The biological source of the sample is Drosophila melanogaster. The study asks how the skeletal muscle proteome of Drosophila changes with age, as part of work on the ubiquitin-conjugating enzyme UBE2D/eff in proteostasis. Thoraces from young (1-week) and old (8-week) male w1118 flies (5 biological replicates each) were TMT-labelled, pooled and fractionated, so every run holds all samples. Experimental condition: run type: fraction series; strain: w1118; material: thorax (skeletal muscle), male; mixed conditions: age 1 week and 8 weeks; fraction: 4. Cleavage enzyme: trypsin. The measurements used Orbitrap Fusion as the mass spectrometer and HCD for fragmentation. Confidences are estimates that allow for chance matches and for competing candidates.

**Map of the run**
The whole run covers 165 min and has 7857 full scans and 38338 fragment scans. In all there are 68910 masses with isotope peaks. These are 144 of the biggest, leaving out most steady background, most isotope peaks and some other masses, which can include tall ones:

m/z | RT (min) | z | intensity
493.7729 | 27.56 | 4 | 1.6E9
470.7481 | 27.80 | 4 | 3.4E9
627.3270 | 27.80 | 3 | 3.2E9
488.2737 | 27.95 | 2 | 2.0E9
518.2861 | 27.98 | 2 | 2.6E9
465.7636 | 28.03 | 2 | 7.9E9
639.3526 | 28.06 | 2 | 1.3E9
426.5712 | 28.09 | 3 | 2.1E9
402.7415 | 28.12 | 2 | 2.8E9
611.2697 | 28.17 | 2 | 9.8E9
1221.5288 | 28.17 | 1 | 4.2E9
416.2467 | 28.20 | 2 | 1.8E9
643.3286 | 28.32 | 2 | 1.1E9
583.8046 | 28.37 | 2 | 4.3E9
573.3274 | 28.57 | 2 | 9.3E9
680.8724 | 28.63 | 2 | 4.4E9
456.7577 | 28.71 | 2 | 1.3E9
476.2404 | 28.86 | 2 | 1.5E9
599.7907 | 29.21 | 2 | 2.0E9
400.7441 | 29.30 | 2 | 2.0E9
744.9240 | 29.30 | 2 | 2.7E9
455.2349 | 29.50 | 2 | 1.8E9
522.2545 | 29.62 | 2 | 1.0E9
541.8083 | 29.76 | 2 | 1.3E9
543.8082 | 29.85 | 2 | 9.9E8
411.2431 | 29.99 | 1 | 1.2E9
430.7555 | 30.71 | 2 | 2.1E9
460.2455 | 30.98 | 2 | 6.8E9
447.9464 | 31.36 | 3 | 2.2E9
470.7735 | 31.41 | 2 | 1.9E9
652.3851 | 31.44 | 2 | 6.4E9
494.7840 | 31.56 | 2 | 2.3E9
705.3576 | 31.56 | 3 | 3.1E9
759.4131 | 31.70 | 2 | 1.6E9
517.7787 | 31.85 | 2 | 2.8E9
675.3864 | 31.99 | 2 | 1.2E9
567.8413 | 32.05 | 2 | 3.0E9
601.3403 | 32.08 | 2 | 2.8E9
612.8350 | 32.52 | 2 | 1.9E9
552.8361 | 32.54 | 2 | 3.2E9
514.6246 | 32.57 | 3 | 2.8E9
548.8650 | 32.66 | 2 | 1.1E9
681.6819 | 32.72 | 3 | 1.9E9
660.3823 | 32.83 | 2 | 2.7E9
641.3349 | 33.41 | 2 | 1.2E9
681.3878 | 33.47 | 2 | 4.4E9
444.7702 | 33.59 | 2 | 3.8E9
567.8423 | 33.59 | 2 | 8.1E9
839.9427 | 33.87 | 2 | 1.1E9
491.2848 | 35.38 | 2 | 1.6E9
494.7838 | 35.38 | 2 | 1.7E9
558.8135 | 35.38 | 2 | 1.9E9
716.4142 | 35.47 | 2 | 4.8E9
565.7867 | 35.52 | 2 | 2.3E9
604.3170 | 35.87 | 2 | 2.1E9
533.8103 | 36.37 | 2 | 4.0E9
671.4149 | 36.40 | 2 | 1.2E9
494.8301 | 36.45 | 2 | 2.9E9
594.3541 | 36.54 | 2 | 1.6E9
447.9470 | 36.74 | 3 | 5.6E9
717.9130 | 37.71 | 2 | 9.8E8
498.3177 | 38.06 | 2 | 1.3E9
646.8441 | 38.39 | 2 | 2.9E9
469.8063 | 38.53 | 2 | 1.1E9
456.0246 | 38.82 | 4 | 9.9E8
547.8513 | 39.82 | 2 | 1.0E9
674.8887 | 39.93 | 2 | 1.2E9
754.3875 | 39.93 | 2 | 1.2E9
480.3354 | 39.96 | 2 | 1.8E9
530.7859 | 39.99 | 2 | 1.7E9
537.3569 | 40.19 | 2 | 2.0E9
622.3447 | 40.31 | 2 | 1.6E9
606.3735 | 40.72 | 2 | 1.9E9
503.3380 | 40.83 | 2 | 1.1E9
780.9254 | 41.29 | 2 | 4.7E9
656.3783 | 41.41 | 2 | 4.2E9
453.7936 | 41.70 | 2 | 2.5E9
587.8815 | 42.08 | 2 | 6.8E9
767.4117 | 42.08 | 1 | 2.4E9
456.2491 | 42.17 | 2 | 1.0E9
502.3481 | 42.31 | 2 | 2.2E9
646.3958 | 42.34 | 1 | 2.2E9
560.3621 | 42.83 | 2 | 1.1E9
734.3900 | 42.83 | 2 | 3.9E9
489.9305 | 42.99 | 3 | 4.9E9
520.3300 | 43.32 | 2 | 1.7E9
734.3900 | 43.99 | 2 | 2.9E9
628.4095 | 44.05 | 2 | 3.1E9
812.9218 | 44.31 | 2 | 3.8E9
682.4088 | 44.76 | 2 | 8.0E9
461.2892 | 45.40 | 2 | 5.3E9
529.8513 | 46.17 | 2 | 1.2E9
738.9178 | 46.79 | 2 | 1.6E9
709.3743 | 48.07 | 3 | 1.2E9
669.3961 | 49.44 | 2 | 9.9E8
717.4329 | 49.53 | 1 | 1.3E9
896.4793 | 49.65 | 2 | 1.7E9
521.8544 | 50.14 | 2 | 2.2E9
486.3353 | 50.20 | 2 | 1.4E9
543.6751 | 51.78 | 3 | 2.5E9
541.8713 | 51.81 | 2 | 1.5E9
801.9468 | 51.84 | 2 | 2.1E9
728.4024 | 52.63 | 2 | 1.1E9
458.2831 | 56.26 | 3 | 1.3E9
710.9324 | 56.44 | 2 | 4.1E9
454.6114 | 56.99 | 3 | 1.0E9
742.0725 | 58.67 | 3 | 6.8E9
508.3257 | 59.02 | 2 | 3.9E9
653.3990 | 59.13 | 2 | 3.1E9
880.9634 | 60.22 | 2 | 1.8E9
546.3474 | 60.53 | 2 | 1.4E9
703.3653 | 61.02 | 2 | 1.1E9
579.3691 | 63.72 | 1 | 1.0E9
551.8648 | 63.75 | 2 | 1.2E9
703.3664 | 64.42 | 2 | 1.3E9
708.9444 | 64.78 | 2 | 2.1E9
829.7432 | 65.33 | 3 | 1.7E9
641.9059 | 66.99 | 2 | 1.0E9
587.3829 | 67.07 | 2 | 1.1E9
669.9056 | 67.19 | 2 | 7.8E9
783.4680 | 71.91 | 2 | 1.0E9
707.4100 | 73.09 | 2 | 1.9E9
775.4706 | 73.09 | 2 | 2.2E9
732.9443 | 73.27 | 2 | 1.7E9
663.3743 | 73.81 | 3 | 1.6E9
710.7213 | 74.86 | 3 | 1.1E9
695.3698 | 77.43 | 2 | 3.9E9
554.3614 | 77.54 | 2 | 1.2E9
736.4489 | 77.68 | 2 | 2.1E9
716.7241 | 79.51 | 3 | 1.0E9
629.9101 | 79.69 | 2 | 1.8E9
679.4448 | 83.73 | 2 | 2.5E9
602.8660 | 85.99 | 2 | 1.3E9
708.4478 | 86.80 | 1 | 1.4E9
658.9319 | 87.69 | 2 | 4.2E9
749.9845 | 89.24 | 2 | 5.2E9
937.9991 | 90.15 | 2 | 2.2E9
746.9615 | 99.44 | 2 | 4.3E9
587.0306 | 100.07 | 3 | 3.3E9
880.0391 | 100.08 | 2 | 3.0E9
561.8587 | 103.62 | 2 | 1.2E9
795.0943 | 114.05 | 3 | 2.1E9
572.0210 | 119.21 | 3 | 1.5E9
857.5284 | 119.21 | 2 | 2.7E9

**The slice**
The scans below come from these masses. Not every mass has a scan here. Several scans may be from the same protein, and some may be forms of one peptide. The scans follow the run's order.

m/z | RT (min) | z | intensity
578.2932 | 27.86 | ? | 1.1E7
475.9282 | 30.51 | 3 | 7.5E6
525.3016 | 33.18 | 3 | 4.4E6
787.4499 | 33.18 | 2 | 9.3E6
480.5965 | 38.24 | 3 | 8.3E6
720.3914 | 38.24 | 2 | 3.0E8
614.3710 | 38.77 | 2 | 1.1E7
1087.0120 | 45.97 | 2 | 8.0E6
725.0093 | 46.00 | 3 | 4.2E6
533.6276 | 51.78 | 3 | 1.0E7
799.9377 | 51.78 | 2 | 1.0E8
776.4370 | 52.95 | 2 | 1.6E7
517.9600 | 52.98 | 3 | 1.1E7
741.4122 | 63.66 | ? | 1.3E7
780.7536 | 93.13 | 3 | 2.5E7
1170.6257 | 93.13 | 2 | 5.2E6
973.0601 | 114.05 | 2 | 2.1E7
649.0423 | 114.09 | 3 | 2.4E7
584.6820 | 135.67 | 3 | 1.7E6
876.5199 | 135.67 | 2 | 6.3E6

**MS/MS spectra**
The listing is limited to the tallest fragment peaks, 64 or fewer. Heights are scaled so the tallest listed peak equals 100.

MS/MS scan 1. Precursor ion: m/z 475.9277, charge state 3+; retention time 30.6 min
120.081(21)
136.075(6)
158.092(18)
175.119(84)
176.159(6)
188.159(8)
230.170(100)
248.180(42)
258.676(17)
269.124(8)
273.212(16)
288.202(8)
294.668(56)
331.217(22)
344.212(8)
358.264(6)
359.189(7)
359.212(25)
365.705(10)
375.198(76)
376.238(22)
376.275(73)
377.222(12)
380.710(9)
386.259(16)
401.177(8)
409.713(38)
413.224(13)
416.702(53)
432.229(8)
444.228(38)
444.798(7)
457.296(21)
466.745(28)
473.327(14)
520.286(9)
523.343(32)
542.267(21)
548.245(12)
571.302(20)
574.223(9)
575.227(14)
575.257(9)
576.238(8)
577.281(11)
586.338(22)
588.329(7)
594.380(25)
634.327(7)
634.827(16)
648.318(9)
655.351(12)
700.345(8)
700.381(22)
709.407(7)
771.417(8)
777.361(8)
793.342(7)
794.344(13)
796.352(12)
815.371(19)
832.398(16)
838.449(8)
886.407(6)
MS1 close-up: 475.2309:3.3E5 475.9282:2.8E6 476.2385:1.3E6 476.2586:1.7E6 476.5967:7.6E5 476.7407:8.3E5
Identified fragments: 120.08 (imm F), 230.17 (intact tag), 294.67 (b3²⁺), 358.26 (y1-H2O), 359.19 (b4²⁺), 376.28 (y1), 416.70 (b5²⁺), 523.34 (y2), 571.30 (b3-NH3), 588.33 (b3), 594.38 (y3), 700.35 (b4-NH3), 709.41 (y4), 815.37 (b5-NH3), 832.40 (b5), 838.45 (y5), 886.41 (b6-NH3)
ID: (+229.16)-RSDEDAFK(+229.16)
Reliability: 99%
Protein: Endoplasmic reticulum-Golgi intermediate compartment protein 3 (Dmel\CG7011, Q9VUM3)

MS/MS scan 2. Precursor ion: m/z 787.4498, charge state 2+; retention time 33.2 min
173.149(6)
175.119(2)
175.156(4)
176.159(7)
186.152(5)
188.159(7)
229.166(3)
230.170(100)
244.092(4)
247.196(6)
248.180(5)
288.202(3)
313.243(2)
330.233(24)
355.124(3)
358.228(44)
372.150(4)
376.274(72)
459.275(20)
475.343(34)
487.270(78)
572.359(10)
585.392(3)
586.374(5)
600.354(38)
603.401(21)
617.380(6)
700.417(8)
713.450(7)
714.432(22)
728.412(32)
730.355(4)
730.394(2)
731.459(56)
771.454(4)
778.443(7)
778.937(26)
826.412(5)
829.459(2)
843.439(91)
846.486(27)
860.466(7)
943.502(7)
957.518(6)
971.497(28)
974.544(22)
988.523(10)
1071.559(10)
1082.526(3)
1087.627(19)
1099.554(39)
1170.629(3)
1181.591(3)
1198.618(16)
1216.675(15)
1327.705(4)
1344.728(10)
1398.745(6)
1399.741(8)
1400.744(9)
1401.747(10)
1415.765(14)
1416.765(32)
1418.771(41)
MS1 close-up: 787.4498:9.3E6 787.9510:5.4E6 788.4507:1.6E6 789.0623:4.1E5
Identified fragments: 230.17 (intact tag), 244.09 (int. QD), 330.23 (a1), 358.23 (b1), 372.15 (int. QDQ), 376.27 (y1), 459.28 (a2), 475.34 (y2), 487.27 (b2), 572.36 (a3), 585.39 (y3-H2O), 586.37 (y3-NH3), 600.35 (b3), 603.40 (y3), 700.42 (a4), 713.45 (y4-H2O), 714.43 (y4-NH3), 728.41 (b4), 731.46 (y4), 778.44 (precursor-H2O²⁺), 778.94 (precursor-NH3²⁺), 826.41 (b5-NH3), 829.46 (y5-NH3), 843.44 (b5), 846.49 (y5), 943.50 (a6), 957.52 (y6-NH3), 971.50 (b6), 974.54 (y6), 1071.56 (a7), 1082.53 (b7-NH3), 1087.63 (y7), 1099.55 (b7), 1170.63 (a8), 1181.59 (b8-NH3), 1198.62 (b8), 1216.68 (y8)
ID: (+229.16)-QELQDQQVK(+229.16)
Reliability: 99%
Protein: FMRFamide-related peptides (FMRFa, P10552)

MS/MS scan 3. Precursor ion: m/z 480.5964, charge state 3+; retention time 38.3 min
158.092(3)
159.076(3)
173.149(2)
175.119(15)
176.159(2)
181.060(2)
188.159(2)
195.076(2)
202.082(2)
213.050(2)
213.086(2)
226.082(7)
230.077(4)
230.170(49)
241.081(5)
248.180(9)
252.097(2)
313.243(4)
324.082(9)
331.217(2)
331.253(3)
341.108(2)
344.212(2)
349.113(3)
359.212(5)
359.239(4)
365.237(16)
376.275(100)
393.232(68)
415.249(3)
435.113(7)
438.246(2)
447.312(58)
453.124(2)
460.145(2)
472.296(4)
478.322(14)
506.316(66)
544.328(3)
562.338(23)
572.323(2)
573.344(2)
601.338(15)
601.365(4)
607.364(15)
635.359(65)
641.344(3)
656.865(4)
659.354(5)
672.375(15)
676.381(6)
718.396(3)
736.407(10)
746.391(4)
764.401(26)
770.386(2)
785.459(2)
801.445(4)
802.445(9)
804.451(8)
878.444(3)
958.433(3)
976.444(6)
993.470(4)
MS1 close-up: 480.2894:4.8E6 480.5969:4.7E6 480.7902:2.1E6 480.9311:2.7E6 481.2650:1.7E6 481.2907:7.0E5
Identified fragments: 202.08 (int. ND-CO), 230.08 (int. ND), 230.17 (intact tag), 365.24 (a1), 376.28 (y1), 393.23 (b1), 447.31 (y2), 478.32 (a2), 506.32 (b2), 544.33 (y3-H2O), 562.34 (y3), 607.36 (a3), 635.36 (b3), 659.35 (y4-NH3), 676.38 (y4), 736.41 (a4), 746.39 (b4-H2O), 764.40 (b4), 878.44 (b5), 976.44 (b6-NH3), 993.47 (b6)
ID: (+229.16)-YLEENDAK(+229.16)
Reliability: 99%
Protein: Peroxin-19 (CG5325-RA, H0RND5)

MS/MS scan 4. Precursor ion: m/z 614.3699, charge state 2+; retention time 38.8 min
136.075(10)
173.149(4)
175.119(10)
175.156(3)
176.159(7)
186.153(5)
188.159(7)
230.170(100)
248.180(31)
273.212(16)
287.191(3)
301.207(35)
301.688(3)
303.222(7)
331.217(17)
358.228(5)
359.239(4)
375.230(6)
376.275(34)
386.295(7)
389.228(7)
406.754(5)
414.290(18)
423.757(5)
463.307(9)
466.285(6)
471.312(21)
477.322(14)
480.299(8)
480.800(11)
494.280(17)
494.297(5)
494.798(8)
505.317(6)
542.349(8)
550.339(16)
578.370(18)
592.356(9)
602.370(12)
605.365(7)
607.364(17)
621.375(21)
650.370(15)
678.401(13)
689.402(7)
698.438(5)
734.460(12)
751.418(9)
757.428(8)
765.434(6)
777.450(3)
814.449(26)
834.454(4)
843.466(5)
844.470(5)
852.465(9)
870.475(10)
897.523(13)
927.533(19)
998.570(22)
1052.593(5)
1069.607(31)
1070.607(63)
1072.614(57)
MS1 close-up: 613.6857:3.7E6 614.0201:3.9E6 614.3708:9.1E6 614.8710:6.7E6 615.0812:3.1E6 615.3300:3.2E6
Identified fragments: 136.08 (imm Y), 230.17 (intact tag), 303.22 (a1), 331.22 (b1), 376.28 (y1), 463.31 (y2), 466.29 (a2), 494.28 (b2), 550.34 (y3), 605.37 (precursor-H2O²⁺), 607.36 (b3), 621.38 (y4), 678.40 (b4), 734.46 (y5), 765.43 (b5), 834.45 (b6-H2O), 852.47 (b6), 897.52 (y6)
ID: (+229.16)-TYLASSK(+229.16)
Reliability: 99%
Protein: Nuclear pore complex protein Nup107 (Nup107, Q9V466)

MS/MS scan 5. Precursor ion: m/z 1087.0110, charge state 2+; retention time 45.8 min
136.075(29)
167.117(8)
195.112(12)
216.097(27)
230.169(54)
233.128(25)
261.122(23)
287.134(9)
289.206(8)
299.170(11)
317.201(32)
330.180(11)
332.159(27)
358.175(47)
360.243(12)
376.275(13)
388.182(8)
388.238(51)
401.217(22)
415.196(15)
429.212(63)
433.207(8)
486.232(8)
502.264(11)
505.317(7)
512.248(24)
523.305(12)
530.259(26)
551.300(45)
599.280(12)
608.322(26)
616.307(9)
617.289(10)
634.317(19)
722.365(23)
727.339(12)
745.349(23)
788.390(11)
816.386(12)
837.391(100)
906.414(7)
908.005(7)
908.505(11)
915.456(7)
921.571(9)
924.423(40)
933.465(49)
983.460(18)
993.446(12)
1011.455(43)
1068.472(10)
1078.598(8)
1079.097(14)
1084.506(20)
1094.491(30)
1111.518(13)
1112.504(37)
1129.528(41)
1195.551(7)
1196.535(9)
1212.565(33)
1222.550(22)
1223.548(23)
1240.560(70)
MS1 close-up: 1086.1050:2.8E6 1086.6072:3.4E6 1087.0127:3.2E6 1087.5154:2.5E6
Identified fragments: 136.08 (imm Y), 167.12 (int. PP-CO), 195.11 (int. PP), 216.10 (int. SQ), 230.17 (intact tag), 233.13 (int. PY-CO), 261.12 (int. PY), 287.13 (int. SQA), 289.21 (a1), 299.17 (y3-H2O), 317.20 (b1), 332.16 (int. PYA), 358.18 (int. PPY), 360.24 (a2), 388.18 (int. ATSQ), 388.24 (b2), 429.21 (int. PPYA), 433.21 (int. PYAT), 486.23 (int. QPPY), 523.31 (a3), 530.26 (int. PPYAT), 551.30 (b3), 608.32 (b4), 617.29 (int. PPYATS), 722.37 (b5), 837.39 (b6), 906.41 (b7-H2O), 915.46 (y9-H2O), 924.42 (b7), 933.47 (y9), 983.46 (a8), 993.45 (b8-H2O), 1011.46 (b8), 1084.51 (a9), 1094.49 (b9-H2O), 1112.50 (b9), 1212.57 (a10), 1222.55 (b10-H2O), 1223.55 (b10-H2O 13C), 1240.56 (b10)
ID: (+229.16)-SAYGNDSSTQPPYATSQAV
Reliability: 99%
Protein: Heterogeneous nuclear ribonucleoprotein 27C (Hrb27C, P48809)

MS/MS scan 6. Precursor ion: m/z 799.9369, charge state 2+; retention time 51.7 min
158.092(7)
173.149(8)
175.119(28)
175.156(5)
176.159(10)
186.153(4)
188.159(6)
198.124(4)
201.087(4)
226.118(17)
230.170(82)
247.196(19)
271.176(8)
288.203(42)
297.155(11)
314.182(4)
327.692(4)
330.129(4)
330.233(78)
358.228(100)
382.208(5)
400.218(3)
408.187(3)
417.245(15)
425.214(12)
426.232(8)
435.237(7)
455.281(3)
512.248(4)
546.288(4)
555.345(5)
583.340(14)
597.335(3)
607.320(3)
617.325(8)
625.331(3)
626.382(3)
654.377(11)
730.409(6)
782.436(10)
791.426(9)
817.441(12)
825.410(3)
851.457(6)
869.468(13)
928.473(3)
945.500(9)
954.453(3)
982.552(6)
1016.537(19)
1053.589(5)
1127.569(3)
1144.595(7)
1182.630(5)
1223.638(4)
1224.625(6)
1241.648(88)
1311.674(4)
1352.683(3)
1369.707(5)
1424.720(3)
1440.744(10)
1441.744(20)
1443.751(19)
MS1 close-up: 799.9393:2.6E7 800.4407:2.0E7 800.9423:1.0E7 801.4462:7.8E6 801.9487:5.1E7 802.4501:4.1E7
Identified fragments: 158.09 (y1-NH3), 175.12 (y1), 198.12 (int. PQ-CO), 201.09 (int. AE), 226.12 (int. PQ), 230.17 (intact tag), 271.18 (y2-NH3), 288.20 (y2), 297.16 (int. PQA), 330.13 (int. AEE), 330.23 (a1), 358.23 (b1), 400.22 (y3-NH3), 417.25 (y3), 425.21 (int. PQAQ), 455.28 (b2), 512.25 (int. PQAQS), 546.29 (y4), 555.35 (a3), 583.34 (b3), 617.33 (y5), 625.33 (int. PQAQSL), 626.38 (a4), 654.38 (b4), 730.41 (y6), 782.44 (b5), 791.43 (precursor-NH3²⁺), 817.44 (y7), 851.46 (b6-H2O), 869.47 (b6), 928.47 (y8-NH3), 945.50 (y8), 982.55 (b7), 1016.54 (y9), 1053.59 (b8), 1127.57 (y10-NH3), 1144.60 (y10), 1182.63 (b9), 1223.64 (y11-H2O), 1224.63 (y11-NH3), 1241.65 (y11), 1311.67 (b10)
ID: (+229.16)-QPQAQSLAEELR
Reliability: 99%
Protein: Isoform B of Titin (sls, Q9I7U4-3) (or a close relative)

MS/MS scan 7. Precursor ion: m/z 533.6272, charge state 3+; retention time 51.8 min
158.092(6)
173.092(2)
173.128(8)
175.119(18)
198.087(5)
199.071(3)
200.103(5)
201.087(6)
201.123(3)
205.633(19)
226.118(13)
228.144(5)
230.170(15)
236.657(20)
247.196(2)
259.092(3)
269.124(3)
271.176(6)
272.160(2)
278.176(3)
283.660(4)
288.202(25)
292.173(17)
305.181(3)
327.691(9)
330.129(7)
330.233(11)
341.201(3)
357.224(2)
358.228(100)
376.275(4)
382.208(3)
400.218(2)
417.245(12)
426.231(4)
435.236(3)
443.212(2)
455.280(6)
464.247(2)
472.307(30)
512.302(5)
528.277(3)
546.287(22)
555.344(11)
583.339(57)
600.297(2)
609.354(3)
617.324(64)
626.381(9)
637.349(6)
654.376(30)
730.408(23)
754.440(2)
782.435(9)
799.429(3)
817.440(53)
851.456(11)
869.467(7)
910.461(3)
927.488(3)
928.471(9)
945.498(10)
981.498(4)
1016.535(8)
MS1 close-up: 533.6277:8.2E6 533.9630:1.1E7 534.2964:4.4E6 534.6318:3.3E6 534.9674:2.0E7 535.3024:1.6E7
Same neutral mass as scan 6, at another charge and at about the same time. The peaks in common include scan 6's y2, y3, y4, y5, y6, y7, y8 and y9.
Identified fragments: 158.09 (y1-NH3), 173.09 (int. AE-CO), 173.13 (int. SL-CO), 175.12 (y1), 200.10 (int. QA), 201.09 (int. AE), 201.12 (int. SL), 226.12 (int. PQ), 230.17 (intact tag), 259.09 (int. EE), 271.18 (y2-NH3), 272.16 (int. SLA), 288.20 (y2), 330.13 (int. AEE), 330.23 (a1), 358.23 (b1), 400.22 (y3-NH3), 417.25 (y3), 443.21 (int. LAEE), 455.28 (b2), 464.25 (y8-H2O²⁺), 528.28 (y4-H2O), 546.29 (y4), 555.34 (a3), 583.34 (b3), 600.30 (y5-NH3), 617.32 (y5), 626.38 (a4), 637.35 (b4-NH3), 654.38 (b4), 730.41 (y6), 754.44 (a5), 782.44 (b5), 799.43 (y7-H2O), 817.44 (y7), 851.46 (b6-H2O), 869.47 (b6), 927.49 (y8-H2O), 928.47 (y8-NH3), 945.50 (y8), 1016.54 (y9)
ID: (+229.16)-QPQAQSLAEELR
Reliability: 99%
Protein: Isoform B of Titin (sls, Q9I7U4-3) (or a close relative)

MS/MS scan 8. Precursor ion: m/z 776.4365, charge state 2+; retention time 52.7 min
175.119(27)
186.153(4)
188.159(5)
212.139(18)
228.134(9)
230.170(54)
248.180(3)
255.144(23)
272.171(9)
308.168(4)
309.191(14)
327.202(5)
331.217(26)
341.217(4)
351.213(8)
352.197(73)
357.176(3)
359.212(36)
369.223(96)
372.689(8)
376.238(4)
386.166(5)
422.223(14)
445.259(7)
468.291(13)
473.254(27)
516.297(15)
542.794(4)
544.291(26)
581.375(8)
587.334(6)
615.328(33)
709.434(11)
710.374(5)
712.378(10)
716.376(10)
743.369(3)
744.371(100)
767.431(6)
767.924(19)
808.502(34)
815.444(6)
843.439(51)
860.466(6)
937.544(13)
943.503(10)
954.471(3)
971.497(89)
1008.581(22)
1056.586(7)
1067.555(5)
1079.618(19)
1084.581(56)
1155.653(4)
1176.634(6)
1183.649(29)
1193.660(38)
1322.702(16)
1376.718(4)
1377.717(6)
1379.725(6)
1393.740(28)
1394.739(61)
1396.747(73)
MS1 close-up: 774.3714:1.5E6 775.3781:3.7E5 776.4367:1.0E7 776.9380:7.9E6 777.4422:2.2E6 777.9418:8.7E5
Identified fragments: 175.12 (y1), 228.13 (int. VQ), 230.17 (intact tag), 255.14 (y2-NH3), 272.17 (y2), 331.22 (a1), 341.22 (int. VQL), 351.21 (y3-H2O), 352.20 (y3-NH3), 357.18 (int. EVQ), 359.21 (b1), 369.22 (y3), 386.17 (int. NAAE), 445.26 (a2), 468.29 (y4), 473.25 (b2), 516.30 (a3), 544.29 (b3), 581.38 (y5), 587.33 (a4), 615.33 (b4), 709.43 (y6), 716.38 (a5), 744.37 (b5), 767.43 (precursor-H2O²⁺), 767.92 (precursor-NH3²⁺), 808.50 (y7), 815.44 (a6), 843.44 (b6), 937.54 (y8), 943.50 (a7), 954.47 (b7-NH3), 971.50 (b7), 1008.58 (y9), 1056.59 (a8), 1067.56 (b8-NH3), 1079.62 (y10), 1084.58 (b8), 1155.65 (a9), 1176.63 (y11-NH3), 1183.65 (b9), 1193.66 (y11)
ID: (+229.16)-ENAAEVQLVPPR
Reliability: 99%
Protein: Isoform B of Titin (sls, Q9I7U4-3) (or a close relative)

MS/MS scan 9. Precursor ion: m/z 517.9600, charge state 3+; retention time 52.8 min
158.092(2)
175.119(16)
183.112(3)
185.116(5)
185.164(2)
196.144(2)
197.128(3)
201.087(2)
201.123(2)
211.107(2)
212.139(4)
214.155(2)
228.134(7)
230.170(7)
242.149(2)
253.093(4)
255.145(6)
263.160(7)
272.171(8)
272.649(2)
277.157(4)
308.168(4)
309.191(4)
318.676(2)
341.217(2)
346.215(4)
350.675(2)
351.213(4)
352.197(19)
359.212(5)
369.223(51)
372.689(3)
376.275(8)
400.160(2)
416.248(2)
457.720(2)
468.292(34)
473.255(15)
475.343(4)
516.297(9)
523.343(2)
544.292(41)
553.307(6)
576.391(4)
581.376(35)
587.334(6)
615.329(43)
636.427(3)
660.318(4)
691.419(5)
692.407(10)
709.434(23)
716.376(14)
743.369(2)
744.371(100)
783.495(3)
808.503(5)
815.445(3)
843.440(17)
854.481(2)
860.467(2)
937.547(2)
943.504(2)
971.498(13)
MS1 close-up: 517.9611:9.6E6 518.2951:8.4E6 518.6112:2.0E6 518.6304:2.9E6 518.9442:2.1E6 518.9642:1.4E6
Same neutral mass as scan 8, at another charge and at about the same time. Recurring here: that scan's y1, y2, y3, y4, y5, y6, y7 and y8.
Identified fragments: 158.09 (y1-NH3), 175.12 (y1), 185.12 (y3²⁺), 197.13 (int. VP), 201.09 (int. AE), 214.16 (int. QL-CO), 228.13 (int. VQ), 230.17 (intact tag), 242.15 (int. QL), 255.15 (y2-NH3), 272.17 (y2), 341.22 (int. VQL), 351.21 (y3-H2O), 352.20 (y3-NH3), 359.21 (b1), 369.22 (y3), 468.29 (y4), 473.26 (b2), 516.30 (a3), 544.29 (b3), 581.38 (y5), 587.33 (a4), 615.33 (b4), 692.41 (y6-NH3), 709.43 (y6), 716.38 (a5), 744.37 (b5), 808.50 (y7), 815.45 (a6), 843.44 (b6), 937.55 (y8), 943.50 (a7), 971.50 (b7)
ID: (+229.16)-ENAAEVQLVPPR
Reliability: 99%
Protein: Isoform B of Titin (sls, Q9I7U4-3) (or a close relative)

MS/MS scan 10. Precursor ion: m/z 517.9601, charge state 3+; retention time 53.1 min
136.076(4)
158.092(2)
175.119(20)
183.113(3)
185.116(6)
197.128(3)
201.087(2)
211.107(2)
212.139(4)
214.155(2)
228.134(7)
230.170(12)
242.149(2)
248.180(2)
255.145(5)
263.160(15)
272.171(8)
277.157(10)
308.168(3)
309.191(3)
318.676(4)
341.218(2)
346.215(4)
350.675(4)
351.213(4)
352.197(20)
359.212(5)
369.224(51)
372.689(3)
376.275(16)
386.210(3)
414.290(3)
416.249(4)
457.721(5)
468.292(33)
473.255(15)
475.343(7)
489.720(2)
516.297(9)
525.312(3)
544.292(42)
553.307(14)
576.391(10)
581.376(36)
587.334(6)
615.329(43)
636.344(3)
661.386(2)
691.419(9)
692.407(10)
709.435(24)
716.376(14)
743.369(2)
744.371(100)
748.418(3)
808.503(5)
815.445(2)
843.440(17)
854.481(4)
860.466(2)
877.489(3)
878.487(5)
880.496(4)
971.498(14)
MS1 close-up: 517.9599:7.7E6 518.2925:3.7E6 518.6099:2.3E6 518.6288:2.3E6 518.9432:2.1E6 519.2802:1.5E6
The same neutral mass as scan 8, in a different charge state and at about the same time. Recurring here: that scan's b7, y1, y2, y3, y4, y5, y6 and y7.
Identified fragments: 158.09 (y1-NH3), 175.12 (y1), 185.12 (y3²⁺), 197.13 (int. VP), 201.09 (int. AE), 214.16 (int. QL-CO), 228.13 (int. VQ), 230.17 (intact tag), 242.15 (int. QL), 255.15 (y2-NH3), 272.17 (y2), 341.22 (int. VQL), 351.21 (y3-H2O), 352.20 (y3-NH3), 359.21 (b1), 369.22 (y3), 468.29 (y4), 473.26 (b2), 516.30 (a3), 544.29 (b3), 581.38 (y5), 587.33 (a4), 615.33 (b4), 692.41 (y6-NH3), 709.44 (y6), 716.38 (a5), 744.37 (b5), 808.50 (y7), 815.45 (a6), 843.44 (b6), 971.50 (b7)
ID: (+229.16)-ENAAEVQLVPPR
Reliability: 99%
Protein: Isoform B of Titin (sls, Q9I7U4-3) (or a close relative)

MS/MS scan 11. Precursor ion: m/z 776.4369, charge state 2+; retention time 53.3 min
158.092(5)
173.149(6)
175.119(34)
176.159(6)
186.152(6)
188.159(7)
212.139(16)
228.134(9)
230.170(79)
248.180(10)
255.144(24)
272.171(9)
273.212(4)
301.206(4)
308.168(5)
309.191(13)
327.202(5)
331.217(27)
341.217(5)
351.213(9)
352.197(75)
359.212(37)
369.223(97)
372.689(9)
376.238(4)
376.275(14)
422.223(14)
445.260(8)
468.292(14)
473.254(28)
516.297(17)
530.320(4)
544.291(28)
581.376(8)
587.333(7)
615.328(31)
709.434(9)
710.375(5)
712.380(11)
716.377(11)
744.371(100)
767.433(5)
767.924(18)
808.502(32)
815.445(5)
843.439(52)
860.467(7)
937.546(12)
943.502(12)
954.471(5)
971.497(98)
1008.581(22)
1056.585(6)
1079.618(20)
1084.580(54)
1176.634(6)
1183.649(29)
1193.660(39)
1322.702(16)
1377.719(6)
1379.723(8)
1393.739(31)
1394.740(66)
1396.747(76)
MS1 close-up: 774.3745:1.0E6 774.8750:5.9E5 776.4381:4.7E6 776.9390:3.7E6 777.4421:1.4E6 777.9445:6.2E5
The same neutral mass as scan 10, at another charge and at about the same time. Shared peaks include scan 10's b7, y1, y2, y3, y4, y5, y6 and y7.
Identified fragments: 158.09 (y1-NH3), 175.12 (y1), 228.13 (int. VQ), 230.17 (intact tag), 255.14 (y2-NH3), 272.17 (y2), 331.22 (a1), 341.22 (int. VQL), 351.21 (y3-H2O), 352.20 (y3-NH3), 359.21 (b1), 369.22 (y3), 445.26 (a2), 468.29 (y4), 473.25 (b2), 516.30 (a3), 544.29 (b3), 581.38 (y5), 587.33 (a4), 615.33 (b4), 709.43 (y6), 716.38 (a5), 744.37 (b5), 767.43 (precursor-H2O²⁺), 767.92 (precursor-NH3²⁺), 808.50 (y7), 815.45 (a6), 843.44 (b6), 937.55 (y8), 943.50 (a7), 954.47 (b7-NH3), 971.50 (b7), 1008.58 (y9), 1056.59 (a8), 1079.62 (y10), 1084.58 (b8), 1176.63 (y11-NH3), 1183.65 (b9), 1193.66 (y11)
ID: (+229.16)-ENAAEVQLVPPR
Reliability: 99%
Protein: Isoform B of Titin (sls, Q9I7U4-3) (or a close relative)

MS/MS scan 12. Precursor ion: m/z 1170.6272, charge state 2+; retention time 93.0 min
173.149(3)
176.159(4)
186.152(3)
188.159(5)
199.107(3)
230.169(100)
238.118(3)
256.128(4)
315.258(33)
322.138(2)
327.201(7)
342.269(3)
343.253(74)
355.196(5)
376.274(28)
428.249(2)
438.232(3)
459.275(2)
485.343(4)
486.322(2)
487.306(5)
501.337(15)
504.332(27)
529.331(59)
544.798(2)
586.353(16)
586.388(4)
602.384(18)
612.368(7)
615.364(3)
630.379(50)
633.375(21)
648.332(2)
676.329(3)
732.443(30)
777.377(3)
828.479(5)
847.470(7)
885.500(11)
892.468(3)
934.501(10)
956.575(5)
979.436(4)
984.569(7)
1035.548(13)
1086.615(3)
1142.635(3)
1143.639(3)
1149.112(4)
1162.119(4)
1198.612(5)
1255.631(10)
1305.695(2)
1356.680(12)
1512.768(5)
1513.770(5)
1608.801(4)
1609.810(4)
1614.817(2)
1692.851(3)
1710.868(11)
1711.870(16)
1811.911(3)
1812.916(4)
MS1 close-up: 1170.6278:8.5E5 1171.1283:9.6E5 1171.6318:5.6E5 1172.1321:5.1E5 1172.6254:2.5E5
Identified fragments: 199.11 (int. TP), 230.17 (intact tag), 238.12 (int. PTG-H2O), 256.13 (int. PTG), 315.26 (a1), 322.14 (int. TGY), 343.25 (b1), 355.20 (int. PTGV), 376.27 (y1), 486.32 (y2-H2O), 487.31 (y2-NH3), 501.34 (a2), 504.33 (y2), 529.33 (b2), 602.38 (a3), 612.37 (b3-H2O), 615.36 (y3-H2O), 630.38 (b3), 633.38 (y3), 732.44 (y4), 828.48 (b5), 847.47 (y5), 885.50 (b6), 934.50 (y6), 956.58 (a7), 984.57 (b7), 1035.55 (y7), 1142.64 (b9), 1143.64 (b9 13C), 1162.12 (precursor-NH3²⁺), 1198.61 (y8), 1255.63 (y9), 1305.70 (b10), 1356.68 (y10), 1512.77 (y12), 1513.77 (y12 13C), 1608.80 (b13), 1609.81 (b13 13C), 1692.85 (y14-H2O), 1710.87 (y14), 1711.87 (y14 13C), 1811.91 (y15), 1812.92 (y15 13C)
ID: (+229.16)-LWTPTGVTGYTSDVEQK(+229.16)
Reliability: 99%
Protein: Isoform B of Titin (sls, Q9I7U4-3) (or a close relative)

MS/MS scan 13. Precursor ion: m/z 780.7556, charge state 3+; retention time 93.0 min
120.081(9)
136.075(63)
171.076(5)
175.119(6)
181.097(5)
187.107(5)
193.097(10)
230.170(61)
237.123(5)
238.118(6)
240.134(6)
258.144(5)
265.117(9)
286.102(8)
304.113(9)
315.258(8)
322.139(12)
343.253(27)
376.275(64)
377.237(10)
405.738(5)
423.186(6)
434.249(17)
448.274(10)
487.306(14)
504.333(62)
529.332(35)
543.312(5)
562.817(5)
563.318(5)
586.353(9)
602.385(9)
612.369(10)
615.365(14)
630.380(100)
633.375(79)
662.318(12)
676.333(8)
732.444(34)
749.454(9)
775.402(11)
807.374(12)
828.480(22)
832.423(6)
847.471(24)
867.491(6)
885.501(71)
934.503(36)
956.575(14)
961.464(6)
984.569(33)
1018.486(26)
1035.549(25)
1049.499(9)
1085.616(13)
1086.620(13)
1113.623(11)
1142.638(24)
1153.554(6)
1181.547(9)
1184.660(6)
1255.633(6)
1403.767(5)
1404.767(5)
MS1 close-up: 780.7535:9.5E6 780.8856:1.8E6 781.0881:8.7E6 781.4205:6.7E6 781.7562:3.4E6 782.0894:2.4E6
The same neutral mass as scan 12, at another charge and at about the same time. The peaks in common include scan 12's y1, y2, y3, y4, y5, y6, y7 and y9.
Identified fragments: 136.08 (imm Y), 230.17 (intact tag), 237.12 (int. YT-CO), 240.13 (int. TGV-H2O), 258.14 (int. TGV), 265.12 (int. YT), 286.10 (int. TSD-H2O), 304.11 (int. TSD), 315.26 (a1), 322.14 (int. TGY), 343.25 (b1), 376.28 (y1), 423.19 (int. TGYT), 487.31 (y2-NH3), 504.33 (y2), 529.33 (b2), 602.39 (a3), 612.37 (b3-H2O), 615.37 (y3-H2O), 630.38 (b3), 633.38 (y3), 732.44 (y4), 828.48 (b5), 847.47 (y5), 867.49 (b6-H2O), 885.50 (b6), 934.50 (y6), 956.58 (a7), 984.57 (b7), 1035.55 (y7), 1085.62 (b8), 1086.62 (b8 13C), 1142.64 (b9), 1255.63 (y9)
ID: (+229.16)-LWTPTGVTGYTSDVEQK(+229.16)
Reliability: 99%
Protein: Isoform B of Titin (sls, Q9I7U4-3) (or a close relative)

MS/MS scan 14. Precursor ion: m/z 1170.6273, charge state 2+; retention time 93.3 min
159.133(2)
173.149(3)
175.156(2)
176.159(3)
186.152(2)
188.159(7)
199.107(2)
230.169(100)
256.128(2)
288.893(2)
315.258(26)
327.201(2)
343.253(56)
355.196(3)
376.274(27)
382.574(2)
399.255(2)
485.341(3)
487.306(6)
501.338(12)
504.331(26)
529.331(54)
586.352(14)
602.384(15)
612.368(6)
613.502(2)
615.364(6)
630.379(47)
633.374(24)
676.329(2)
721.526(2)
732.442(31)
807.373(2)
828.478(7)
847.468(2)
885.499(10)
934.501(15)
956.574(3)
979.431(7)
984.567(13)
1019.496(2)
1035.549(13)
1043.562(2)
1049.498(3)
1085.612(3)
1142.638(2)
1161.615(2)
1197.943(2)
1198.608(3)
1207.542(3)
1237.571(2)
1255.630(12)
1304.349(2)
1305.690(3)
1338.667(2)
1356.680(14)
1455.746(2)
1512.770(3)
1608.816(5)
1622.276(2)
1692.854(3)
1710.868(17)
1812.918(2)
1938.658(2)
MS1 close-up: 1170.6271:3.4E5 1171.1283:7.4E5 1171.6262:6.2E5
Same precursor as scan 12 and at about the same time. Recurring here: scan 12's y5, y6, y7, y8, y9, y10, y12 and y14.
Identified fragments: 199.11 (int. TP), 230.17 (intact tag), 256.13 (int. PTG), 315.26 (a1), 343.25 (b1), 355.20 (int. PTGV), 376.27 (y1), 487.31 (y2-NH3), 501.34 (a2), 504.33 (y2), 529.33 (b2), 602.38 (a3), 612.37 (b3-H2O), 615.36 (y3-H2O), 630.38 (b3), 633.37 (y3), 732.44 (y4), 828.48 (b5), 847.47 (y5), 885.50 (b6), 934.50 (y6), 956.57 (a7), 984.57 (b7), 1035.55 (y7), 1085.61 (b8), 1142.64 (b9), 1161.62 (precursor-H2O²⁺), 1198.61 (y8), 1255.63 (y9), 1305.69 (b10), 1338.67 (y10-H2O), 1356.68 (y10), 1455.75 (y11), 1512.77 (y12), 1608.82 (b13), 1692.85 (y14-H2O), 1710.87 (y14)
ID: (+229.16)-LWTPTGVTGYTSDVEQK(+229.16)
Reliability: 99%
Protein: Isoform B of Titin (sls, Q9I7U4-3) (or a close relative)

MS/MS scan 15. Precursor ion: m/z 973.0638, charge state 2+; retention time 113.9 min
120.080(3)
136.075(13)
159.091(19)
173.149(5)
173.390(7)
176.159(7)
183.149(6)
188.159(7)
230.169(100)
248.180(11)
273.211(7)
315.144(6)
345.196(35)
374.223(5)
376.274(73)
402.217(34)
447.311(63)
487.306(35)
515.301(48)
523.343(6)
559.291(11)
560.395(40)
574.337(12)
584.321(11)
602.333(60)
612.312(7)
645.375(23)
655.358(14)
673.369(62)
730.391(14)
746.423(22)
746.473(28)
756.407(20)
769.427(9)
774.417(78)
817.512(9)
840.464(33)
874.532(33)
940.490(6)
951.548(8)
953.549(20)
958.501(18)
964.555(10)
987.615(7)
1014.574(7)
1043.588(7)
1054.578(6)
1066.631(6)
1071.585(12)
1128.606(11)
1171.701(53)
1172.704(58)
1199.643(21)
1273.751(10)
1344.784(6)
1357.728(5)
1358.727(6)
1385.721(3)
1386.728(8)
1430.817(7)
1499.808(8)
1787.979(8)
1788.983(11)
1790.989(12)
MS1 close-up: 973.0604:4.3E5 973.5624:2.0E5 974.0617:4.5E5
Identified fragments: 159.09 (imm W), 230.17 (intact tag), 315.14 (int. GAW), 345.20 (b1), 374.22 (a2), 376.27 (y1), 402.22 (b2), 447.31 (y2), 487.31 (a3), 515.30 (b3), 560.40 (y3), 574.34 (a4), 584.32 (b4-H2O), 602.33 (b4), 612.31 (int. PSIGAW), 645.38 (a5), 655.36 (b5-H2O), 673.37 (b5), 746.42 (a6), 746.47 (y4), 756.41 (b6-H2O), 774.42 (b6), 817.51 (y5), 874.53 (y6), 940.49 (b8-H2O), 958.50 (b8), 987.62 (y7), 1043.59 (a9), 1071.59 (b9), 1128.61 (b10), 1171.70 (y9), 1172.70 (y9 13C), 1199.64 (b11), 1357.73 (a12), 1358.73 (a12 13C), 1385.72 (b12), 1430.82 (y12)
ID: (+229.16)-DGLSATPSIGAWLAK(+229.16)
Reliability: 99%
Protein: Xaa-Pro aminopeptidase ApepP (ApepP, Q9VJG0)

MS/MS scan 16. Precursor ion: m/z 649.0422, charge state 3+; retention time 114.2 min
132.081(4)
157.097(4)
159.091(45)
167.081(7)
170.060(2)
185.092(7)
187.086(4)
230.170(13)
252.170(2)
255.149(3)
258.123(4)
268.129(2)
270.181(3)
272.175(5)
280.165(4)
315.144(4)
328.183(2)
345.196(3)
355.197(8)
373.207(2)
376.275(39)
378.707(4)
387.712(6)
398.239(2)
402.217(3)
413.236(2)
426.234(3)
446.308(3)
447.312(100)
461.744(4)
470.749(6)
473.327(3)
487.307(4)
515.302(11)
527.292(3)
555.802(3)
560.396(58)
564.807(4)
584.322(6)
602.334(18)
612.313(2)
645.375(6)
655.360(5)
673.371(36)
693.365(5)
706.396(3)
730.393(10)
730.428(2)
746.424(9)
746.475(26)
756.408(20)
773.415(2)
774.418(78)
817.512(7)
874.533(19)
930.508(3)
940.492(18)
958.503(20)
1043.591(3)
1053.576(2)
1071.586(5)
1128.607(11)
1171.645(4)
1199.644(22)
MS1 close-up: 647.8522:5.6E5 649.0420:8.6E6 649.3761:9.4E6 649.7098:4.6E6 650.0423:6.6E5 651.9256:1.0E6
Same neutral mass as scan 15, at another charge and at about the same time. Shared peaks include that scan's b10, b11, y1, y2, y3, y4, y5 and y6.
Identified fragments: 157.10 (int. PS-CO), 159.09 (imm W), 167.08 (int. PS-H2O), 185.09 (int. PS), 230.17 (intact tag), 258.12 (int. AW), 315.14 (int. GAW), 345.20 (b1), 355.20 (int. PSIG), 373.21 (int. LSAT), 376.28 (y1), 402.22 (b2), 426.23 (int. PSIGA), 447.31 (y2), 487.31 (a3), 515.30 (b3), 560.40 (y3), 584.32 (b4-H2O), 602.33 (b4), 612.31 (int. PSIGAW), 645.38 (a5), 655.36 (b5-H2O), 673.37 (b5), 746.42 (a6), 746.48 (y4), 756.41 (b6-H2O), 774.42 (b6), 817.51 (y5), 874.53 (y6), 930.51 (a8), 940.49 (b8-H2O), 958.50 (b8), 1043.59 (a9), 1053.58 (b9-H2O), 1071.59 (b9), 1128.61 (b10), 1171.65 (a11), 1199.64 (b11)
ID: (+229.16)-DGLSATPSIGAWLAK(+229.16)
Reliability: 99%
Protein: Xaa-Pro aminopeptidase ApepP (ApepP, Q9VJG0)

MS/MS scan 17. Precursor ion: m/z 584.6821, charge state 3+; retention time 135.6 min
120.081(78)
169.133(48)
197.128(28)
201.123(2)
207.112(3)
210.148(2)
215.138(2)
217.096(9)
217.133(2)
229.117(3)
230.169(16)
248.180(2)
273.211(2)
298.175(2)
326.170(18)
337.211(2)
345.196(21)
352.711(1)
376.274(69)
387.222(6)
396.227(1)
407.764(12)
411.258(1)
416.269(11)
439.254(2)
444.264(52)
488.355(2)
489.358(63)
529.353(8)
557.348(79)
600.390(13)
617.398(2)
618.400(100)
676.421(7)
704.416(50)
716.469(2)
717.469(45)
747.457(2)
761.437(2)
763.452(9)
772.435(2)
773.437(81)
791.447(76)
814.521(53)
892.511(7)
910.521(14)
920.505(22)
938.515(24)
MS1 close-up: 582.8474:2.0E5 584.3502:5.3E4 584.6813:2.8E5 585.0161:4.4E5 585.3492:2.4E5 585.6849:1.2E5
Identified fragments: 120.08 (imm F), 169.13 (int. PV-CO), 197.13 (int. PV), 201.12 (int. VE-CO), 229.12 (int. VE), 230.17 (intact tag), 326.17 (int. PVE), 345.20 (b1), 376.27 (y1), 407.76 (y5²⁺), 416.27 (a2), 439.25 (int. PVEI), 444.26 (b2), 489.36 (y2), 529.35 (a3), 557.35 (b3), 600.39 (y3-H2O), 618.40 (y3), 676.42 (a4), 704.42 (b4), 717.47 (y4), 763.45 (a5), 773.44 (b5-H2O), 791.45 (b5), 814.52 (y5), 910.52 (a6), 920.51 (b6-H2O), 938.52 (b6)
ID: (+229.16)-DVIFSFPVEIK(+229.16)
Reliability: 99%
Protein: Malate dehydrogenase (Mdh1, Q8MQS7)

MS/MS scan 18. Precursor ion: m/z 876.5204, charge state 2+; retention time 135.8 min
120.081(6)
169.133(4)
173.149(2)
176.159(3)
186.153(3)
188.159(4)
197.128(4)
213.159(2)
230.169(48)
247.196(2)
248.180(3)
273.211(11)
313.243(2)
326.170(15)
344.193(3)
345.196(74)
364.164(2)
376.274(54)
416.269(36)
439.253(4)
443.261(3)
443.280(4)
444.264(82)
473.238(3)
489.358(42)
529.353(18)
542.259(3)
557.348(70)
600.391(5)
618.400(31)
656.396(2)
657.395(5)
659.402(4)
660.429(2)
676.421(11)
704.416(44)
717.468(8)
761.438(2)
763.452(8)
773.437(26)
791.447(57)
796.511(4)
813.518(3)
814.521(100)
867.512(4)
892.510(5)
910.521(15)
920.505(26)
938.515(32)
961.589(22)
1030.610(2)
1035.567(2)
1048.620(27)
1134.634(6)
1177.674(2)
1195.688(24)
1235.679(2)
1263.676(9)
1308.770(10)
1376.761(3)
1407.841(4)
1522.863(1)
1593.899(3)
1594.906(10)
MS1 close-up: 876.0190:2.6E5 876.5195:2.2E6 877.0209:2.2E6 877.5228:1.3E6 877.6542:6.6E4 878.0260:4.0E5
Same neutral mass as scan 17, in a different charge state and at about the same time. The peaks in common include that scan's b4, b5, b6, y1, y2, y3, y4 and y5.
Identified fragments: 120.08 (imm F), 169.13 (int. PV-CO), 197.13 (int. PV), 213.16 (int. VI), 230.17 (intact tag), 326.17 (int. PVE), 344.19 (int. FPV), 345.20 (b1), 376.27 (y1), 416.27 (a2), 439.25 (int. PVEI), 444.26 (b2), 473.24 (int. FPVE), 489.36 (y2), 529.35 (a3), 557.35 (b3), 600.39 (y3-H2O), 618.40 (y3), 676.42 (a4), 704.42 (b4), 717.47 (y4), 763.45 (a5), 773.44 (b5-H2O), 791.45 (b5), 796.51 (y5-H2O), 814.52 (y5), 867.51 (precursor-H2O²⁺), 910.52 (a6), 920.51 (b6-H2O), 938.52 (b6), 961.59 (y6), 1030.61 (y7-H2O), 1035.57 (b7), 1048.62 (y7), 1134.63 (b8), 1177.67 (y8-H2O), 1195.69 (y8), 1235.68 (a9), 1263.68 (b9), 1308.77 (y9), 1376.76 (b10), 1407.84 (y10)
ID: (+229.16)-DVIFSFPVEIK(+229.16)
Reliability: 99%
Protein: Malate dehydrogenase (Mdh1, Q8MQS7)

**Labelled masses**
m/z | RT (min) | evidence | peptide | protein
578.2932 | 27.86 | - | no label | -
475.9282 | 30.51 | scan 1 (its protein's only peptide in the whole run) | (+229.16)-RSDEDAFK(+229.16) | Endoplasmic reticulum-Golgi intermediate compartment protein 3 (Q9VUM3) (rests on one peptide)
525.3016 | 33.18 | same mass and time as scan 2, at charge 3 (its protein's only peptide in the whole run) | (+229.16)-QELQDQQVK(+229.16) | FMRFa (rests on one peptide)
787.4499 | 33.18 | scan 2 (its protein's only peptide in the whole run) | (+229.16)-QELQDQQVK(+229.16) | FMRFa (rests on one peptide)
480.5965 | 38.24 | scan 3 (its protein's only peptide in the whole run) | (+229.16)-YLEENDAK(+229.16) | Peroxin-19 (H0RND5) (rests on one peptide)
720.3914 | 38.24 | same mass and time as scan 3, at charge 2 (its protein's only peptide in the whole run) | (+229.16)-YLEENDAK(+229.16) | Peroxin-19 (H0RND5) (rests on one peptide)
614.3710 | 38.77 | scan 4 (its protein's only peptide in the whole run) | (+229.16)-TYLASSK(+229.16) | Nup107 (rests on one peptide)
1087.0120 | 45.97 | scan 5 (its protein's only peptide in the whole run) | (+229.16)-SAYGNDSSTQPPYATSQAV | Hrb27C (rests on one peptide)
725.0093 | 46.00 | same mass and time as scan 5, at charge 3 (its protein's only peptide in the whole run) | (+229.16)-SAYGNDSSTQPPYATSQAV | Hrb27C (rests on one peptide)
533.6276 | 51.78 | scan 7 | (+229.16)-QPQAQSLAEELR | sls (or a close relative)
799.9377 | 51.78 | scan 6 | (+229.16)-QPQAQSLAEELR | sls (or a close relative)
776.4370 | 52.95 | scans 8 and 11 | (+229.16)-ENAAEVQLVPPR | sls (or a close relative)
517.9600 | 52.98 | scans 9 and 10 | (+229.16)-ENAAEVQLVPPR | sls (or a close relative)
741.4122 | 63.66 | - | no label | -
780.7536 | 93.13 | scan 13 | (+229.16)-LWTPTGVTGYTSDVEQK(+229.16) | sls (or a close relative)
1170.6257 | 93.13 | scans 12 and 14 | (+229.16)-LWTPTGVTGYTSDVEQK(+229.16) | sls (or a close relative)
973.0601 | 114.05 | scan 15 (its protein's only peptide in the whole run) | (+229.16)-DGLSATPSIGAWLAK(+229.16) | ApepP (rests on one peptide)
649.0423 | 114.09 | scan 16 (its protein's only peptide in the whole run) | (+229.16)-DGLSATPSIGAWLAK(+229.16) | ApepP (rests on one peptide)
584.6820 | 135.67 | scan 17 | (+229.16)-DVIFSFPVEIK(+229.16) | Mdh1
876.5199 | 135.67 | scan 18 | (+229.16)-DVIFSFPVEIK(+229.16) | Mdh1

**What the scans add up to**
- Scans 6, 7, 8, 9, 10, 11, 12, 13 and 14: 3 peptides of Isoform B of Titin (sls, Q9I7U4-3). These scans cover residues 316-327, 1377-1388 and 1499-1515 of its 17970 residues. Each could also come from a close relative.